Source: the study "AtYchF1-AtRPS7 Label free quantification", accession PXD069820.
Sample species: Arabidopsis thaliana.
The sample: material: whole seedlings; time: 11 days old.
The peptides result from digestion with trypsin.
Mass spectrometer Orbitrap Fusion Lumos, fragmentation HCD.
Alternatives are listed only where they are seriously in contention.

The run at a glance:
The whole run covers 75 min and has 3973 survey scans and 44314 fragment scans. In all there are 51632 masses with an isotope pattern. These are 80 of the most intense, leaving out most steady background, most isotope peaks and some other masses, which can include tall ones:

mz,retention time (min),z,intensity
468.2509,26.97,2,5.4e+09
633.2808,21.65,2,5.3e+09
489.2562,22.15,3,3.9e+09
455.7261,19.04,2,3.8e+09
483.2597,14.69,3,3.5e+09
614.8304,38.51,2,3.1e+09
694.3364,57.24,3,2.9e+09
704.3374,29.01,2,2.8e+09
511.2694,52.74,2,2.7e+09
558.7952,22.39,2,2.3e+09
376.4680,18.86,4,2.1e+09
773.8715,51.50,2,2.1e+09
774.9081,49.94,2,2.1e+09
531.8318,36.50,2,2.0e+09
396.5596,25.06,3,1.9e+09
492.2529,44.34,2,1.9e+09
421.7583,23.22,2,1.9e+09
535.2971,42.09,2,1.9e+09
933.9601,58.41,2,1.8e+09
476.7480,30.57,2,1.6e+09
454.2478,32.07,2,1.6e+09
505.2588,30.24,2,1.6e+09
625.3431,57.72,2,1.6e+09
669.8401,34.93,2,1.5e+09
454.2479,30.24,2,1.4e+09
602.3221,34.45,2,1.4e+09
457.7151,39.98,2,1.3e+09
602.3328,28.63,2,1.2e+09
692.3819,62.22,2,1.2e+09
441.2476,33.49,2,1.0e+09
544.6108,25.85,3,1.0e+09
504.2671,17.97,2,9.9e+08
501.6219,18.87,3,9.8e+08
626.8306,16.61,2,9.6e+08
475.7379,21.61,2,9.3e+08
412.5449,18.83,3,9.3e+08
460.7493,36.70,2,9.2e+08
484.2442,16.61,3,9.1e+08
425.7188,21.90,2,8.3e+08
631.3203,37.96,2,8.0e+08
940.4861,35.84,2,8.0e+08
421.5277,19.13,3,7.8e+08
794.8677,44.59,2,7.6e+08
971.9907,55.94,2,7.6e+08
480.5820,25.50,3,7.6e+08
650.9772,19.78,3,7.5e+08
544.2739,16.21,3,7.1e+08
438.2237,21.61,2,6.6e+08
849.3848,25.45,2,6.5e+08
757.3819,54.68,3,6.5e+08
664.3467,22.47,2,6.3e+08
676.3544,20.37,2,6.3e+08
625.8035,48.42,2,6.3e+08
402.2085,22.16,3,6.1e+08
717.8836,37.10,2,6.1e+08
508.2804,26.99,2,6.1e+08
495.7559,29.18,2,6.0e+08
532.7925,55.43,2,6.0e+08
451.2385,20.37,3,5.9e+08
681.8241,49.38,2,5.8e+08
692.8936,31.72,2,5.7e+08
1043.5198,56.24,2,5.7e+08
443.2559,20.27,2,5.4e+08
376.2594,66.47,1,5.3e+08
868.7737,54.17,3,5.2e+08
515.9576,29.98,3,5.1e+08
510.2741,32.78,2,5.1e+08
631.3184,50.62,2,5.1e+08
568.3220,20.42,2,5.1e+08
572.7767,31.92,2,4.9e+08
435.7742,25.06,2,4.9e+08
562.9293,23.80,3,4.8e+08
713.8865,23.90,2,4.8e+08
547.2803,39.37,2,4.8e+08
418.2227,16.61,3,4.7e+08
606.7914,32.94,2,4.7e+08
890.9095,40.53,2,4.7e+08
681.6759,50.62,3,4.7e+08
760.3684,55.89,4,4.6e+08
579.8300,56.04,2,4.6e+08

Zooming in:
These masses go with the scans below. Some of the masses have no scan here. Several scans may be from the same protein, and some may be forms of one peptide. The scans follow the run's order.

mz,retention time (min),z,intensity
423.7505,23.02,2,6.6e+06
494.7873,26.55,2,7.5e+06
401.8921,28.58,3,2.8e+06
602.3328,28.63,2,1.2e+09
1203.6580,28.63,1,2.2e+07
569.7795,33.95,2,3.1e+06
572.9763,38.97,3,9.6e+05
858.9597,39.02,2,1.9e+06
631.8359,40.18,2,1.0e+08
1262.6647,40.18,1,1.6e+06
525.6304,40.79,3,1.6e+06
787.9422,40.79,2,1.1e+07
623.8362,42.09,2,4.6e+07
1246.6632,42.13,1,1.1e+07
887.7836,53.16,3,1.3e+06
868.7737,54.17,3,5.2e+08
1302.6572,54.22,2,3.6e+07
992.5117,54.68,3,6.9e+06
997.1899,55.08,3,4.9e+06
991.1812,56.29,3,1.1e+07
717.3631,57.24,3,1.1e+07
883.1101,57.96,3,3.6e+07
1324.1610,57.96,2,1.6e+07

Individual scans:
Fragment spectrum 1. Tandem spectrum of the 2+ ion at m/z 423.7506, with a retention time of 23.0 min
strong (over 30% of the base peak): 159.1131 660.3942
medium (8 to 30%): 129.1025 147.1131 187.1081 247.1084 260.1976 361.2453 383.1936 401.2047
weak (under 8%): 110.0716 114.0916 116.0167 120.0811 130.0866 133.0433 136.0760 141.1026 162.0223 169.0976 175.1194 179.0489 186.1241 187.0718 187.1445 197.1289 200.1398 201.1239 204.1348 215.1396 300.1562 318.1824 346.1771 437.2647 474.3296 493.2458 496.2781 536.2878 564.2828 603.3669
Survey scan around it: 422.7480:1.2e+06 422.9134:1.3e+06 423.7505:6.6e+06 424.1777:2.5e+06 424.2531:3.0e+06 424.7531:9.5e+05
Fragment matches:
mz,ion
147.11,y1 +K
260.20,y2 +L
361.25,y3 +T
474.33,y4 +I
603.37,y5 +E
660.39,y6 +G
187.11,b2 +SV
129.10,y1-H2O
130.09,y1-NH3
169.10,b2-H2O
159.11,a2
187.07,GE internal
187.14,IT-CO internal
197.13,IT-H2O internal
215.14,IT internal
300.16,GEI internal
401.20,GEIT internal
Likeliest peptide: SVGEITLK
How sure: almost certain

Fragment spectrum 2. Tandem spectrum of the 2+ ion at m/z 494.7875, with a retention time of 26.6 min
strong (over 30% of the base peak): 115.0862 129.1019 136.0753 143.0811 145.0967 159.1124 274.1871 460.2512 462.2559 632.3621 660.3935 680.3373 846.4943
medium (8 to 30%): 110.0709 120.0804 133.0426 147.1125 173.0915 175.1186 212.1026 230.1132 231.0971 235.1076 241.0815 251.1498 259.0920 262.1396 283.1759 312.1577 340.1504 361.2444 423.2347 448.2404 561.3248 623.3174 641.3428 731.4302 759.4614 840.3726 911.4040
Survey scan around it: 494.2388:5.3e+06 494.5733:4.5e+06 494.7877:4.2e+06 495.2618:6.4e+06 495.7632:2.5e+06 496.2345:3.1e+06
Compared with scan 1, the neutral mass is about 142.07 Da heavier. Shared peaks include scan 1's y1, y3 and y6.
Fragment matches:
mz,ion
147.11,y1 +K
361.24,y3 +TL
660.39,y6 +GEI
759.46,y7 +V
846.49,y8 +S
143.08,b2 +AA
230.11,b3 +S
129.10,y1-H2O
212.10,b3-H2O
115.09,a2
Likeliest peptide: AASVGEITLK
How sure: almost certain

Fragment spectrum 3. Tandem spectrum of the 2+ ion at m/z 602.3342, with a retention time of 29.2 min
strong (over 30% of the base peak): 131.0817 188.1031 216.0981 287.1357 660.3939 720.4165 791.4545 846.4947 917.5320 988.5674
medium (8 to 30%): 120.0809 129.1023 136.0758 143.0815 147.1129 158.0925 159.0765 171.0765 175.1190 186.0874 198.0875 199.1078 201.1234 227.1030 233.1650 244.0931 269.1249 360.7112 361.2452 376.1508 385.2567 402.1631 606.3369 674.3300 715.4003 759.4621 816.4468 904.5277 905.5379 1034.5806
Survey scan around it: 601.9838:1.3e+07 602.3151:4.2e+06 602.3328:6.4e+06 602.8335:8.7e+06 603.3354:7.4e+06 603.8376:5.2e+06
Compared with scan 2, this peptide measures about 215.09 Da heavier. The peaks in common include that scan's y1, y3, y6, y7 and y8.
Fragment matches:
mz,ion
147.11,y1 +K
361.25,y3 +TL
660.39,y6 +GEI
759.46,y7 +V
846.49,y8 +S
917.53,y9 +A
988.57,y10 +A
216.10,b2 +NT
287.14,b3 +A
129.10,y1-H2O
198.09,b2-H2O
269.12,b3-H2O
188.10,a2
143.08,AA internal
Likeliest peptide: NTAASVGEITLK
How sure: almost certain
Probably mixed in: SAQDIANAELAPTHPIR, charge 3, m/z 601.98; its peaks: b2 159.08, y1 175.12, y3 385.26, b4 402.16, y6 720.42, y7 791.45

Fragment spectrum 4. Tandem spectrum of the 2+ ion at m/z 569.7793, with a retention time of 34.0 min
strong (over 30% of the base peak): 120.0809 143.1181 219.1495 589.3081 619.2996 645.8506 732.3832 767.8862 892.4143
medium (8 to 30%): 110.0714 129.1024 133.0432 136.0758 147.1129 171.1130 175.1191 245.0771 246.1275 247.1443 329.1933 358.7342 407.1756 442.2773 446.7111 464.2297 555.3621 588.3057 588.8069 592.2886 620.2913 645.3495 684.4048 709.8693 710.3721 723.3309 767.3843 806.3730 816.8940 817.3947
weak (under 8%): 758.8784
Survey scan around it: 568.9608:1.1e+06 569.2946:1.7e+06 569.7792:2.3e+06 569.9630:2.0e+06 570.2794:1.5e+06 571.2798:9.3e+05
Fragment matches:
mz,ion
175.12,y1 +R
619.30,y5
732.38,y6 +L
892.41,y7 +C[Carbamidomethyl]
446.71,y7++
247.14,b2 +FV
407.18,b3 +C[Carbamidomethyl]
219.15,a2
143.12,LG-CO internal
171.11,LG internal
120.08,imm. F
133.04,imm. C(cam)
Likeliest peptide: FVC[Carbamidomethyl]LGNIC[Carbamidomethyl]R
How sure: almost certain

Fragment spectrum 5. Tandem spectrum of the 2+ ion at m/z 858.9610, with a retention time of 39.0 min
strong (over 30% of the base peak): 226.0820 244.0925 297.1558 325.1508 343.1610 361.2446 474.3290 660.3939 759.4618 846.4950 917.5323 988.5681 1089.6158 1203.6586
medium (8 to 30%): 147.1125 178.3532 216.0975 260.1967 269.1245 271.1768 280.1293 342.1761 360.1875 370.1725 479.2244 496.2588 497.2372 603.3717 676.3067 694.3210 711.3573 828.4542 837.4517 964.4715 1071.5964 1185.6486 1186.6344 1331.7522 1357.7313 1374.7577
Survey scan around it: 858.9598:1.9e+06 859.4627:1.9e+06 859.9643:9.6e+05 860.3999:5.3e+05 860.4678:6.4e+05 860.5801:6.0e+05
Against scan 3, the neutral mass is about 513.25 Da heavier. The peaks in common include that scan's y1, y3, y6, y7, y8, y9 and y10.
Fragment matches:
mz,ion
147.11,y1 +K
260.20,y2 +L
361.24,y3 +T
474.33,y4 +I
603.37,y5 +E
660.39,y6 +G
759.46,y7 +V
846.50,y8 +S
917.53,y9 +A
988.57,y10 +A
1089.62,y11 +T
1203.66,y12 +N
1374.76,y13 +K[Carbamyl]
244.09,b2 +EN
343.16,b3 +V
1071.60,y11-H2O
1185.65,y12-H2O
1186.63,y12-NH3
1357.73,y13-NH3
226.08,b2-H2O
325.15,b3-H2O
497.24,b4-NH3
216.10,a2
271.18,VK[Carbamyl] internal
Likeliest peptide: ENVK[Carbamyl]NTAASVGEITLK
How sure: highly likely

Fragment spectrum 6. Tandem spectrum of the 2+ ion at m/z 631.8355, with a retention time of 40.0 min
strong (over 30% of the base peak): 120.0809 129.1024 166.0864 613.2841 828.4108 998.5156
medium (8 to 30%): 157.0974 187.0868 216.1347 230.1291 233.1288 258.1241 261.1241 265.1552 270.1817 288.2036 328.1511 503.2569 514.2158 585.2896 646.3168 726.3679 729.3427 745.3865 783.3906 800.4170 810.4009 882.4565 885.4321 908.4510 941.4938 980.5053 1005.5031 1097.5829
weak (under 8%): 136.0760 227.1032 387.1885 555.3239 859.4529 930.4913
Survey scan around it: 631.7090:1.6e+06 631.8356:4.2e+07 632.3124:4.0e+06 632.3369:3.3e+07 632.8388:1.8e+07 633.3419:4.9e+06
Fragment matches:
mz,ion
166.09,y1 +F
265.16,y2 +V
216.13,b2 +SK
729.34,b7
828.41,b8 +V
941.49,b9 +I
998.52,b10 +G
1097.58,b11 +V
810.40,b8-H2O
980.51,b10-H2O
800.42,a8
129.10,GV-CO internal
157.10,GV internal
227.10,PE internal
270.18,VIG internal
328.15,PET internal
387.19,TGEV internal
514.22,PETGE internal
613.28,PETGEV internal
120.08,imm. F
Likeliest peptide: SKPETGEVIGVF
How sure: almost certain

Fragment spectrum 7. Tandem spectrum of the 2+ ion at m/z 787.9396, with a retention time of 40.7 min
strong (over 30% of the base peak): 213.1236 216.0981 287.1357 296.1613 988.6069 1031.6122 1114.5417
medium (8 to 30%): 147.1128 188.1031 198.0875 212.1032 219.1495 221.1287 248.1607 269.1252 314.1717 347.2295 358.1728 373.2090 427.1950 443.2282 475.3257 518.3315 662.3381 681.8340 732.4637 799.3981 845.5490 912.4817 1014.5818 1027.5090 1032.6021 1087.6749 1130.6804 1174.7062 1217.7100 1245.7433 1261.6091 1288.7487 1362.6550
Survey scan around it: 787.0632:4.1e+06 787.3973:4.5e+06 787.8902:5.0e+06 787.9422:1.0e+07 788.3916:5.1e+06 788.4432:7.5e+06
Relative to scan 3, this peptide measures about 371.21 Da heavier. Recurring here: scan 3's b2, b3 and y1. Shifted by that mass: that scan's y3 to 732.46 (y6 here), y6 to 1031.61 (y9 here), y7 to 1130.68 (y10 here), y8 to 1217.71 (y11 here), y9 to 1288.75 (y12 here).
Fragment matches:
mz,ion
147.11,y1 +K
248.16,y2 +T
347.23,y3 +V
518.33,y4 +K[Carbamyl]
732.46,y6 +TL
845.55,y7 +I
1031.61,y9 +GE
1130.68,y10 +V
1217.71,y11 +S
1288.75,y12 +A
216.10,b2 +NT
287.14,b3 +A
358.17,b4 +A
1014.58,y9-NH3
198.09,b2-H2O
269.13,b3-H2O
427.20,b5-H2O
188.10,a2
Likeliest peptide: NTAASVGEITLK[Carbamyl]VTK
How sure: highly likely

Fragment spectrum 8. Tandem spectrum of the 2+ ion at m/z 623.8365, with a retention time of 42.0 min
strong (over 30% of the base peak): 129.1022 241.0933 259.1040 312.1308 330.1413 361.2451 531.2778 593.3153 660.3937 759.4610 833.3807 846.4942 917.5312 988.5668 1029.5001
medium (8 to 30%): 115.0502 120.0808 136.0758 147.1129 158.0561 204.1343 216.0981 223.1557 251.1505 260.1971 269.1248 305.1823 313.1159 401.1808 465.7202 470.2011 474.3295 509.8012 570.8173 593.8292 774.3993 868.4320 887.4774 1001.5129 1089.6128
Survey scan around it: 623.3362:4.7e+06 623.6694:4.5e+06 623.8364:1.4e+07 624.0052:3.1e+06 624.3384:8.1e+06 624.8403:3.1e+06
Relative to scan 3, this peptide measures about 43.00 Da heavier. The peaks in common include scan 3's y1, y3, y6, y7, y8, y9 and y10. Moved by the same mass: scan 3's b2 to 259.10, b3 to 330.14.
Fragment matches:
mz,ion
147.11,y1 +K
260.20,y2 +L
361.25,y3 +T
474.33,y4 +I
660.39,y6 +GE
759.46,y7 +V
846.49,y8 +S
917.53,y9 +A
988.57,y10 +A
1089.61,y11 +T
158.06,b1 +[Carbamyl]-N
259.10,b2 +T
330.14,b3 +A
401.18,b4 +A
129.10,y1-H2O
241.09,b2-H2O
312.13,b3-H2O
313.12,b3-NH3
470.20,b5-H2O
Likeliest peptide: [Carbamyl]-NTAASVGEITLK
How sure: highly likely

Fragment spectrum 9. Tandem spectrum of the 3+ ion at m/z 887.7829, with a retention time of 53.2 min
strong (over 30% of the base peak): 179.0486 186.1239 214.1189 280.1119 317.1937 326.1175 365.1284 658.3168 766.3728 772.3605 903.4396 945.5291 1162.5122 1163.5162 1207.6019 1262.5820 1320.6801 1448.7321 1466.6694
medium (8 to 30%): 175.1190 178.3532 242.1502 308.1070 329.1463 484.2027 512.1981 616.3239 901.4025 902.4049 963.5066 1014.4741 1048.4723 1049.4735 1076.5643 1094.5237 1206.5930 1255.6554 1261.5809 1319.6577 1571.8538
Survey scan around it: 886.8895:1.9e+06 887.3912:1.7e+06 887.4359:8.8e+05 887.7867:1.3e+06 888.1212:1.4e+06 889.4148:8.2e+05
Fragment matches:
mz,ion
903.44,y9
616.32,y12++ +SLQ
1014.47,y10-NH3
Likeliest peptide: [Carbamidomethyl]-SKPETGEVIGVFESLQPSDTDLGAK
How sure: less likely
Could also be: SKPETGEVIGVFE[Carbamidomethyl]SLQPSDTDLGAK - less likely; SKPETGE[Carbamidomethyl]VIGVFESLQPSDTDLGAK - less likely

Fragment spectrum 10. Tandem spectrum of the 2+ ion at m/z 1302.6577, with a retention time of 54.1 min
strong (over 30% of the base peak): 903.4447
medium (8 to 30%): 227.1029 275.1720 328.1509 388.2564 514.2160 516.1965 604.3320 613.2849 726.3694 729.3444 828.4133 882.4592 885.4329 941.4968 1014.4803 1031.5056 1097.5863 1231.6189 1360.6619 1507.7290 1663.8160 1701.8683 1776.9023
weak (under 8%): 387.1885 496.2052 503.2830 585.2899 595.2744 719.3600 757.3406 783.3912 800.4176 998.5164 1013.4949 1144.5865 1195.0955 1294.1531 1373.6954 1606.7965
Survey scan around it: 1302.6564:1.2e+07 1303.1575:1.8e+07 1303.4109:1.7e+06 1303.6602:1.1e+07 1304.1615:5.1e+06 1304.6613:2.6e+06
Against scan 6, this peptide measures about 1341.64 Da heavier. The peaks in common include that scan's b7, b8, b9, b10 and b11. Moved by the same mass: that scan's y1 to 1507.73 (y14 here), y2 to 1606.80 (y15 here).
Fragment matches:
mz,ion
275.17,y3 +GAK
388.26,y4 +L
503.28,y5 +D
604.33,y6 +T
719.36,y7 +D
903.44,y9 +PS
1031.51,y10 +Q
1144.59,y11 +L
1231.62,y12 +S
1360.66,y13 +E
1507.73,y14 +F
1606.80,y15 +V
1663.82,y16 +G
1776.90,y17 +I
1195.10,y23++
729.34,b7
828.41,b8 +V
941.50,b9 +I
998.52,b10 +G
1097.59,b11 +V
1373.70,b13 +FE
1701.87,b16 +SLQ
885.43,y9-H2O
1013.49,y10-H2O
1014.48,y10-NH3
800.42,a8
1294.15,p-NH3++
227.10,PE internal
328.15,PET internal
387.19,TGEV internal
514.22,PETGE internal
516.20,PSDTD internal
613.28,PETGEV internal
Likeliest peptide: SKPETGEVIGVFESLQPSDTDLGAK
How sure: almost certain

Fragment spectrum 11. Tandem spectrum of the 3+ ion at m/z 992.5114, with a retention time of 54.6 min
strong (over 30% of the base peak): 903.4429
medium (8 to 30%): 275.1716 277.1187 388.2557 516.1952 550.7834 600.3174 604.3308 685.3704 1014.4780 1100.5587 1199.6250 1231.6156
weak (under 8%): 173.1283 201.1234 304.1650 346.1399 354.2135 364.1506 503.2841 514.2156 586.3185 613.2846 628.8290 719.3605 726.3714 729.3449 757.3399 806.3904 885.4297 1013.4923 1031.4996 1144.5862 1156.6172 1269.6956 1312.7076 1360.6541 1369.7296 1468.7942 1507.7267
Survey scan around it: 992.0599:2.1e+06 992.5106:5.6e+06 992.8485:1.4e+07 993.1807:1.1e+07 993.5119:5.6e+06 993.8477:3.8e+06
Against scan 10, the neutral mass is about 371.21 Da heavier. Recurring here: that scan's y6, y7, y9, y10, y11, y12, y13 and y14. Moved by the same mass: that scan's b7 to 1100.56 (b10 here), b8 to 1199.63 (b11 here), b9 to 1312.71 (b12 here), b10 to 1369.73 (b13 here), b11 to 1468.79 (b14 here).
Fragment matches:
mz,ion
275.17,y3 +GAK
388.26,y4 +L
503.28,y5 +D
604.33,y6 +T
719.36,y7 +D
806.39,y8 +S
903.44,y9 +P
1031.50,y10 +Q
1144.59,y11 +L
1231.62,y12 +S
1360.65,y13 +E
1507.73,y14 +F
201.12,b2 +VT
1100.56,b10
550.78,b10++
1199.63,b11 +V
600.32,b11++
1312.71,b12 +I
1369.73,b13 +G
685.37,b13++
1468.79,b14 +V
586.32,y6-H2O
885.43,y9-H2O
1013.49,y10-H2O
1014.48,y10-NH3
354.21,b3-H2O
173.13,a2
277.12,FE internal
304.17,GVF internal
346.14,FES-H2O internal
364.15,FES internal
514.22,PETGE internal
516.20,PSDTD internal
613.28,PETGEV internal
Likeliest peptide: VTK[Carbamyl]SKPETGEVIGVFESLQPSDTDLGAK
How sure: more likely than not
Could also be: [Carbamyl]-VTKSKPETGEVIGVFESLQPSDTDLGAK - less likely; VTKSK[Carbamyl]PETGEVIGVFESLQPSDTDLGAK - less likely

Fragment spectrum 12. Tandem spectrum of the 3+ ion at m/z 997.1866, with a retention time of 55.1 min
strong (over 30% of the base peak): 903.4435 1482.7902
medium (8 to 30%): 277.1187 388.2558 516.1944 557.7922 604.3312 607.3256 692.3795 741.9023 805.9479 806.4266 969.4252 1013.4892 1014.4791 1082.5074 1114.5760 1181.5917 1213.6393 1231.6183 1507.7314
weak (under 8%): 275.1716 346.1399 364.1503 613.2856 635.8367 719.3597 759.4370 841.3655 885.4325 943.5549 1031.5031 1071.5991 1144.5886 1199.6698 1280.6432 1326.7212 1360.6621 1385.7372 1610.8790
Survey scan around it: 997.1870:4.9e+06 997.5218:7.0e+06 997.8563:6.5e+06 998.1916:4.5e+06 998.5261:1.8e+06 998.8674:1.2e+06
Against scan 10, this peptide measures about 385.24 Da heavier. Recurring here: that scan's y6, y7, y9, y10, y11, y12, y13 and y14. Shifted by that mass: that scan's b7 to 1114.58 (b10 here), b8 to 1213.64 (b11 here), b9 to 1326.72 (b12 here).
Fragment matches:
mz,ion
275.17,y3 +GAK
388.26,y4 +L
604.33,y6 +TD
719.36,y7 +D
903.44,y9 +PS
1031.50,y10 +Q
1144.59,y11 +L
1231.62,y12 +S
1360.66,y13 +E
1507.73,y14 +F
1114.58,b10
557.79,b10++
1213.64,b11 +V
607.33,b11++
1326.72,b12 +I
692.38,b13++ +G
885.43,y9-H2O
1013.49,y10-H2O
1014.48,y10-NH3
277.12,FE internal
346.14,FES-H2O internal
364.15,FES internal
516.19,PSDTD internal
613.29,PETGEV internal
Likeliest peptide: [Carbamidomethyl]-VTKSKPETGEVIGVFESLQPSDTDLGAK
How sure: about even
Could also be: VTKSKPE[Carbamidomethyl]TGEVIGVFESLQPSDTDLGAK - less likely; VTKSKPETGE[Carbamidomethyl]VIGVFESLQPSDTDLGAK - less likely

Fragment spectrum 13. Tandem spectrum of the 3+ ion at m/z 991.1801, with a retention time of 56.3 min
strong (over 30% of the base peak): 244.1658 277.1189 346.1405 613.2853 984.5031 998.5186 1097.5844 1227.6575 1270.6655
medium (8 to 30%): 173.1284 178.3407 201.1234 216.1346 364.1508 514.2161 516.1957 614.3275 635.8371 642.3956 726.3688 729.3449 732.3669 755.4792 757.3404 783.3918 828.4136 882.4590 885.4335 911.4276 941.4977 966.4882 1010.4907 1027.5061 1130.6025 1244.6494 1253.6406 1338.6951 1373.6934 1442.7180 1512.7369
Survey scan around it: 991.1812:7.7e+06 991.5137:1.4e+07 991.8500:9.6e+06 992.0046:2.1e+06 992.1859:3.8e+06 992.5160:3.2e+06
Fragment matches:
mz,ion
244.17,y2 +PK
642.40,y6
755.48,y7 +L
1270.67,y12
635.84,y12++
216.13,b2 +SK
729.34,b7
828.41,b8 +V
941.50,b9 +I
998.52,b10 +G
1097.58,b11 +V
1244.65,b12 +F
1373.69,b13 +E
1253.64,y12-NH3
1442.72,b14-H2O
173.13,SL-CO internal
201.12,SL internal
277.12,FE internal
346.14,FES-H2O internal
364.15,FES internal
514.22,PETGE internal
516.20,PSDTD internal
613.29,PETGEV internal
Likeliest peptide: SKPETGEVIGVFESLQPSDTDLGAK[Carbamyl]VPK
How sure: about even

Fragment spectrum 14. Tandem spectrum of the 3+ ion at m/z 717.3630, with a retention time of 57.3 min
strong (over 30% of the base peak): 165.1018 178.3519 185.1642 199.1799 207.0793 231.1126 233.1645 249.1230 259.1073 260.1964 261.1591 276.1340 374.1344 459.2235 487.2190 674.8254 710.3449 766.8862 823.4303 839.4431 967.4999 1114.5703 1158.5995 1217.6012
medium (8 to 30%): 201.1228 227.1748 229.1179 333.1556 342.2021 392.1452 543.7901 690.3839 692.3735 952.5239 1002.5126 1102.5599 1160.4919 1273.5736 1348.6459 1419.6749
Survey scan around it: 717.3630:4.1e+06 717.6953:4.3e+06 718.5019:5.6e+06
Fragment matches:
mz,ion
260.20,y2 +LK
1102.56,y9
1217.60,y10 +D
1348.65,y11 +M
674.83,y11++
1419.67,y12 +A
710.34,y12++
766.89,y13++ +L
823.43,y14++ +I
392.15,b3 +EFD
1002.51,y17-NH3++
259.11,b2-H2O
374.13,b3-H2O
487.22,b4-H2O
1273.57,b11-H2O
249.12,a2
199.18,LI-CO internal
201.12,DL-CO internal
227.17,LI internal
229.12,DL internal
342.20,DLI internal
Likeliest peptide: EFDLILAMDDQNKEDILK
How sure: highly likely

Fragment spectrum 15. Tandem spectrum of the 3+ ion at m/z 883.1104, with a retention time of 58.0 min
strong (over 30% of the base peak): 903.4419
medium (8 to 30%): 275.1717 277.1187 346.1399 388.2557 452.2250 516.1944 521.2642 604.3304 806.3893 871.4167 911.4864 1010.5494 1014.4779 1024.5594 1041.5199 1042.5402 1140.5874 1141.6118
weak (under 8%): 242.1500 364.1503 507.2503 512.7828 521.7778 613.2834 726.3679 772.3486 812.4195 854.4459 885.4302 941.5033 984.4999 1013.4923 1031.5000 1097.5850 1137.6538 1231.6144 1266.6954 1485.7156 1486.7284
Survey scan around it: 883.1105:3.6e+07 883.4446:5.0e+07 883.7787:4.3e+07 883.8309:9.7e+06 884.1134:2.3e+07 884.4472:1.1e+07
Against scan 10, the neutral mass is about 43.01 Da heavier. The peaks in common include that scan's y3, y4, y6, y9, y10 and y12. Shifted by that mass: scan 10's b7 to 772.35, b8 to 871.42, b9 to 984.50, b10 to 1041.52, b11 to 1140.59.
Fragment matches:
mz,ion
275.17,y3 +GAK
388.26,y4 +L
604.33,y6 +TD
806.39,y8 +SD
903.44,y9 +P
452.23,y9++
1031.50,y10 +Q
1231.61,y12 +SL
772.35,b7
871.42,b8 +V
984.50,b9 +I
1041.52,b10 +G
521.26,b10++
1140.59,b11 +V
885.43,y9-H2O
1013.49,y10-H2O
1014.48,y10-NH3
507.25,y10-H2O++
1485.72,b14-H2O
242.15,LQ internal
277.12,FE internal
346.14,FES-H2O internal
364.15,FES internal
516.19,PSDTD internal
613.28,PETGEV internal
1486.73,b14-H2O 13C
Likeliest peptide: [Carbamyl]-SKPETGEVIGVFESLQPSDTDLGAK
How sure: more likely than not
Could also be: SK[Carbamyl]PETGEVIGVFESLQPSDTDLGAK - less likely

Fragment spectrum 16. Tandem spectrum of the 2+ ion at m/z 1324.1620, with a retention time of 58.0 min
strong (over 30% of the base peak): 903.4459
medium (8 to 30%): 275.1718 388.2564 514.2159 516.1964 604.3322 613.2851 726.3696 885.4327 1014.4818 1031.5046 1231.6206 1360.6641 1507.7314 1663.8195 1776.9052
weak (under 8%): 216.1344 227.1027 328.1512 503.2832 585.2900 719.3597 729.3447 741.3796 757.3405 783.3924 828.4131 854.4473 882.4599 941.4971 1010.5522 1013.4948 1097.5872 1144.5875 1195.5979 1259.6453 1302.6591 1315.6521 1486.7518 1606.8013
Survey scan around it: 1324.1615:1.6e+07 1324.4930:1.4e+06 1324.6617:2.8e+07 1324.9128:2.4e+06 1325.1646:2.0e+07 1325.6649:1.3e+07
Fragment matches: nothing assigned
Likeliest peptide: unidentified

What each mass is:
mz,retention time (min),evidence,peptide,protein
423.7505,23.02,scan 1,SVGEITLK,PSBO1 (or a close relative)
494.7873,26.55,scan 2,AASVGEITLK,PSBO1 (or a close relative)
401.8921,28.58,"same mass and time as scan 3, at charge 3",NTAASVGEITLK,PSBO1 (or a close relative)
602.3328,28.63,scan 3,NTAASVGEITLK,PSBO1 (or a close relative)
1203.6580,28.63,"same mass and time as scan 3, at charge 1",NTAASVGEITLK,PSBO1 (or a close relative)
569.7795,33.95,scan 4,FVC[Carbamidomethyl]LGNIC[Carbamidomethyl]R,ADP-ribosyl cyclase/cyclic ADP-ribose hydrolase (B7U881)
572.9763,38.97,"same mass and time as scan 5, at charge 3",ENVK[Carbamyl]NTAASVGEITLK,PSBO1 (or a close relative)
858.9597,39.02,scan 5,ENVK[Carbamyl]NTAASVGEITLK,PSBO1 (or a close relative)
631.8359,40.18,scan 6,SKPETGEVIGVF,PSBO1 (or a close relative)
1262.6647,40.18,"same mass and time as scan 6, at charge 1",SKPETGEVIGVF,PSBO1 (or a close relative)
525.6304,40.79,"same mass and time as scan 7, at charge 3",NTAASVGEITLK[Carbamyl]VTK,PSBO1
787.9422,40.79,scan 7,NTAASVGEITLK[Carbamyl]VTK,PSBO1
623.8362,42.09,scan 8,[Carbamyl]-NTAASVGEITLK,PSBO1 (or a close relative)
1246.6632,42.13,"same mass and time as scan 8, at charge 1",[Carbamyl]-NTAASVGEITLK,PSBO1 (or a close relative)
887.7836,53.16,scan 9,[Carbamidomethyl]-SKPETGEVIGVFESLQPSDTDLGAK (only a guess),"PSBO1 (or a close relative), if the peptide is right"
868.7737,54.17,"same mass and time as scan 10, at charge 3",SKPETGEVIGVFESLQPSDTDLGAK,PSBO1 (or a close relative)
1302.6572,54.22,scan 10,SKPETGEVIGVFESLQPSDTDLGAK,PSBO1 (or a close relative)
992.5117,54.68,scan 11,VTK[Carbamyl]SKPETGEVIGVFESLQPSDTDLGAK (site uncertain),PSBO1
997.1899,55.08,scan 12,[Carbamidomethyl]-VTKSKPETGEVIGVFESLQPSDTDLGAK (uncertain),"PSBO1, if the peptide is right"
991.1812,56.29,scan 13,SKPETGEVIGVFESLQPSDTDLGAK[Carbamyl]VPK (only a guess),"PSBO1 (or a close relative), if the peptide is right"
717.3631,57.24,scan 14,EFDLILAMDDQNKEDILK,ADP-ribosyl cyclase/cyclic ADP-ribose hydrolase (B7U881)
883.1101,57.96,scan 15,[Carbamyl]-SKPETGEVIGVFESLQPSDTDLGAK (uncertain),"PSBO1 (or a close relative), if the peptide is right"
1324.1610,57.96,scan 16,not assigned,-

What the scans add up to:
- Scans 1, 2, 3, 5, 6, 7, 8, 10 and 11: 8 peptides of Oxygen-evolving enhancer protein 1-1, chloroplastic (PSBO1, P23321). These scans cover residues 273-316 of its 332 residues. 6 of the peptides could also come from a close relative. Scans 9, 12, 13 and 15 may belong here too.
- Scans 4 and 14: 2 peptides of ADP-ribosyl cyclase/cyclic ADP-ribose hydrolase (B7U881). These scans cover residues 19-27 and 93-110 of its 1093 residues.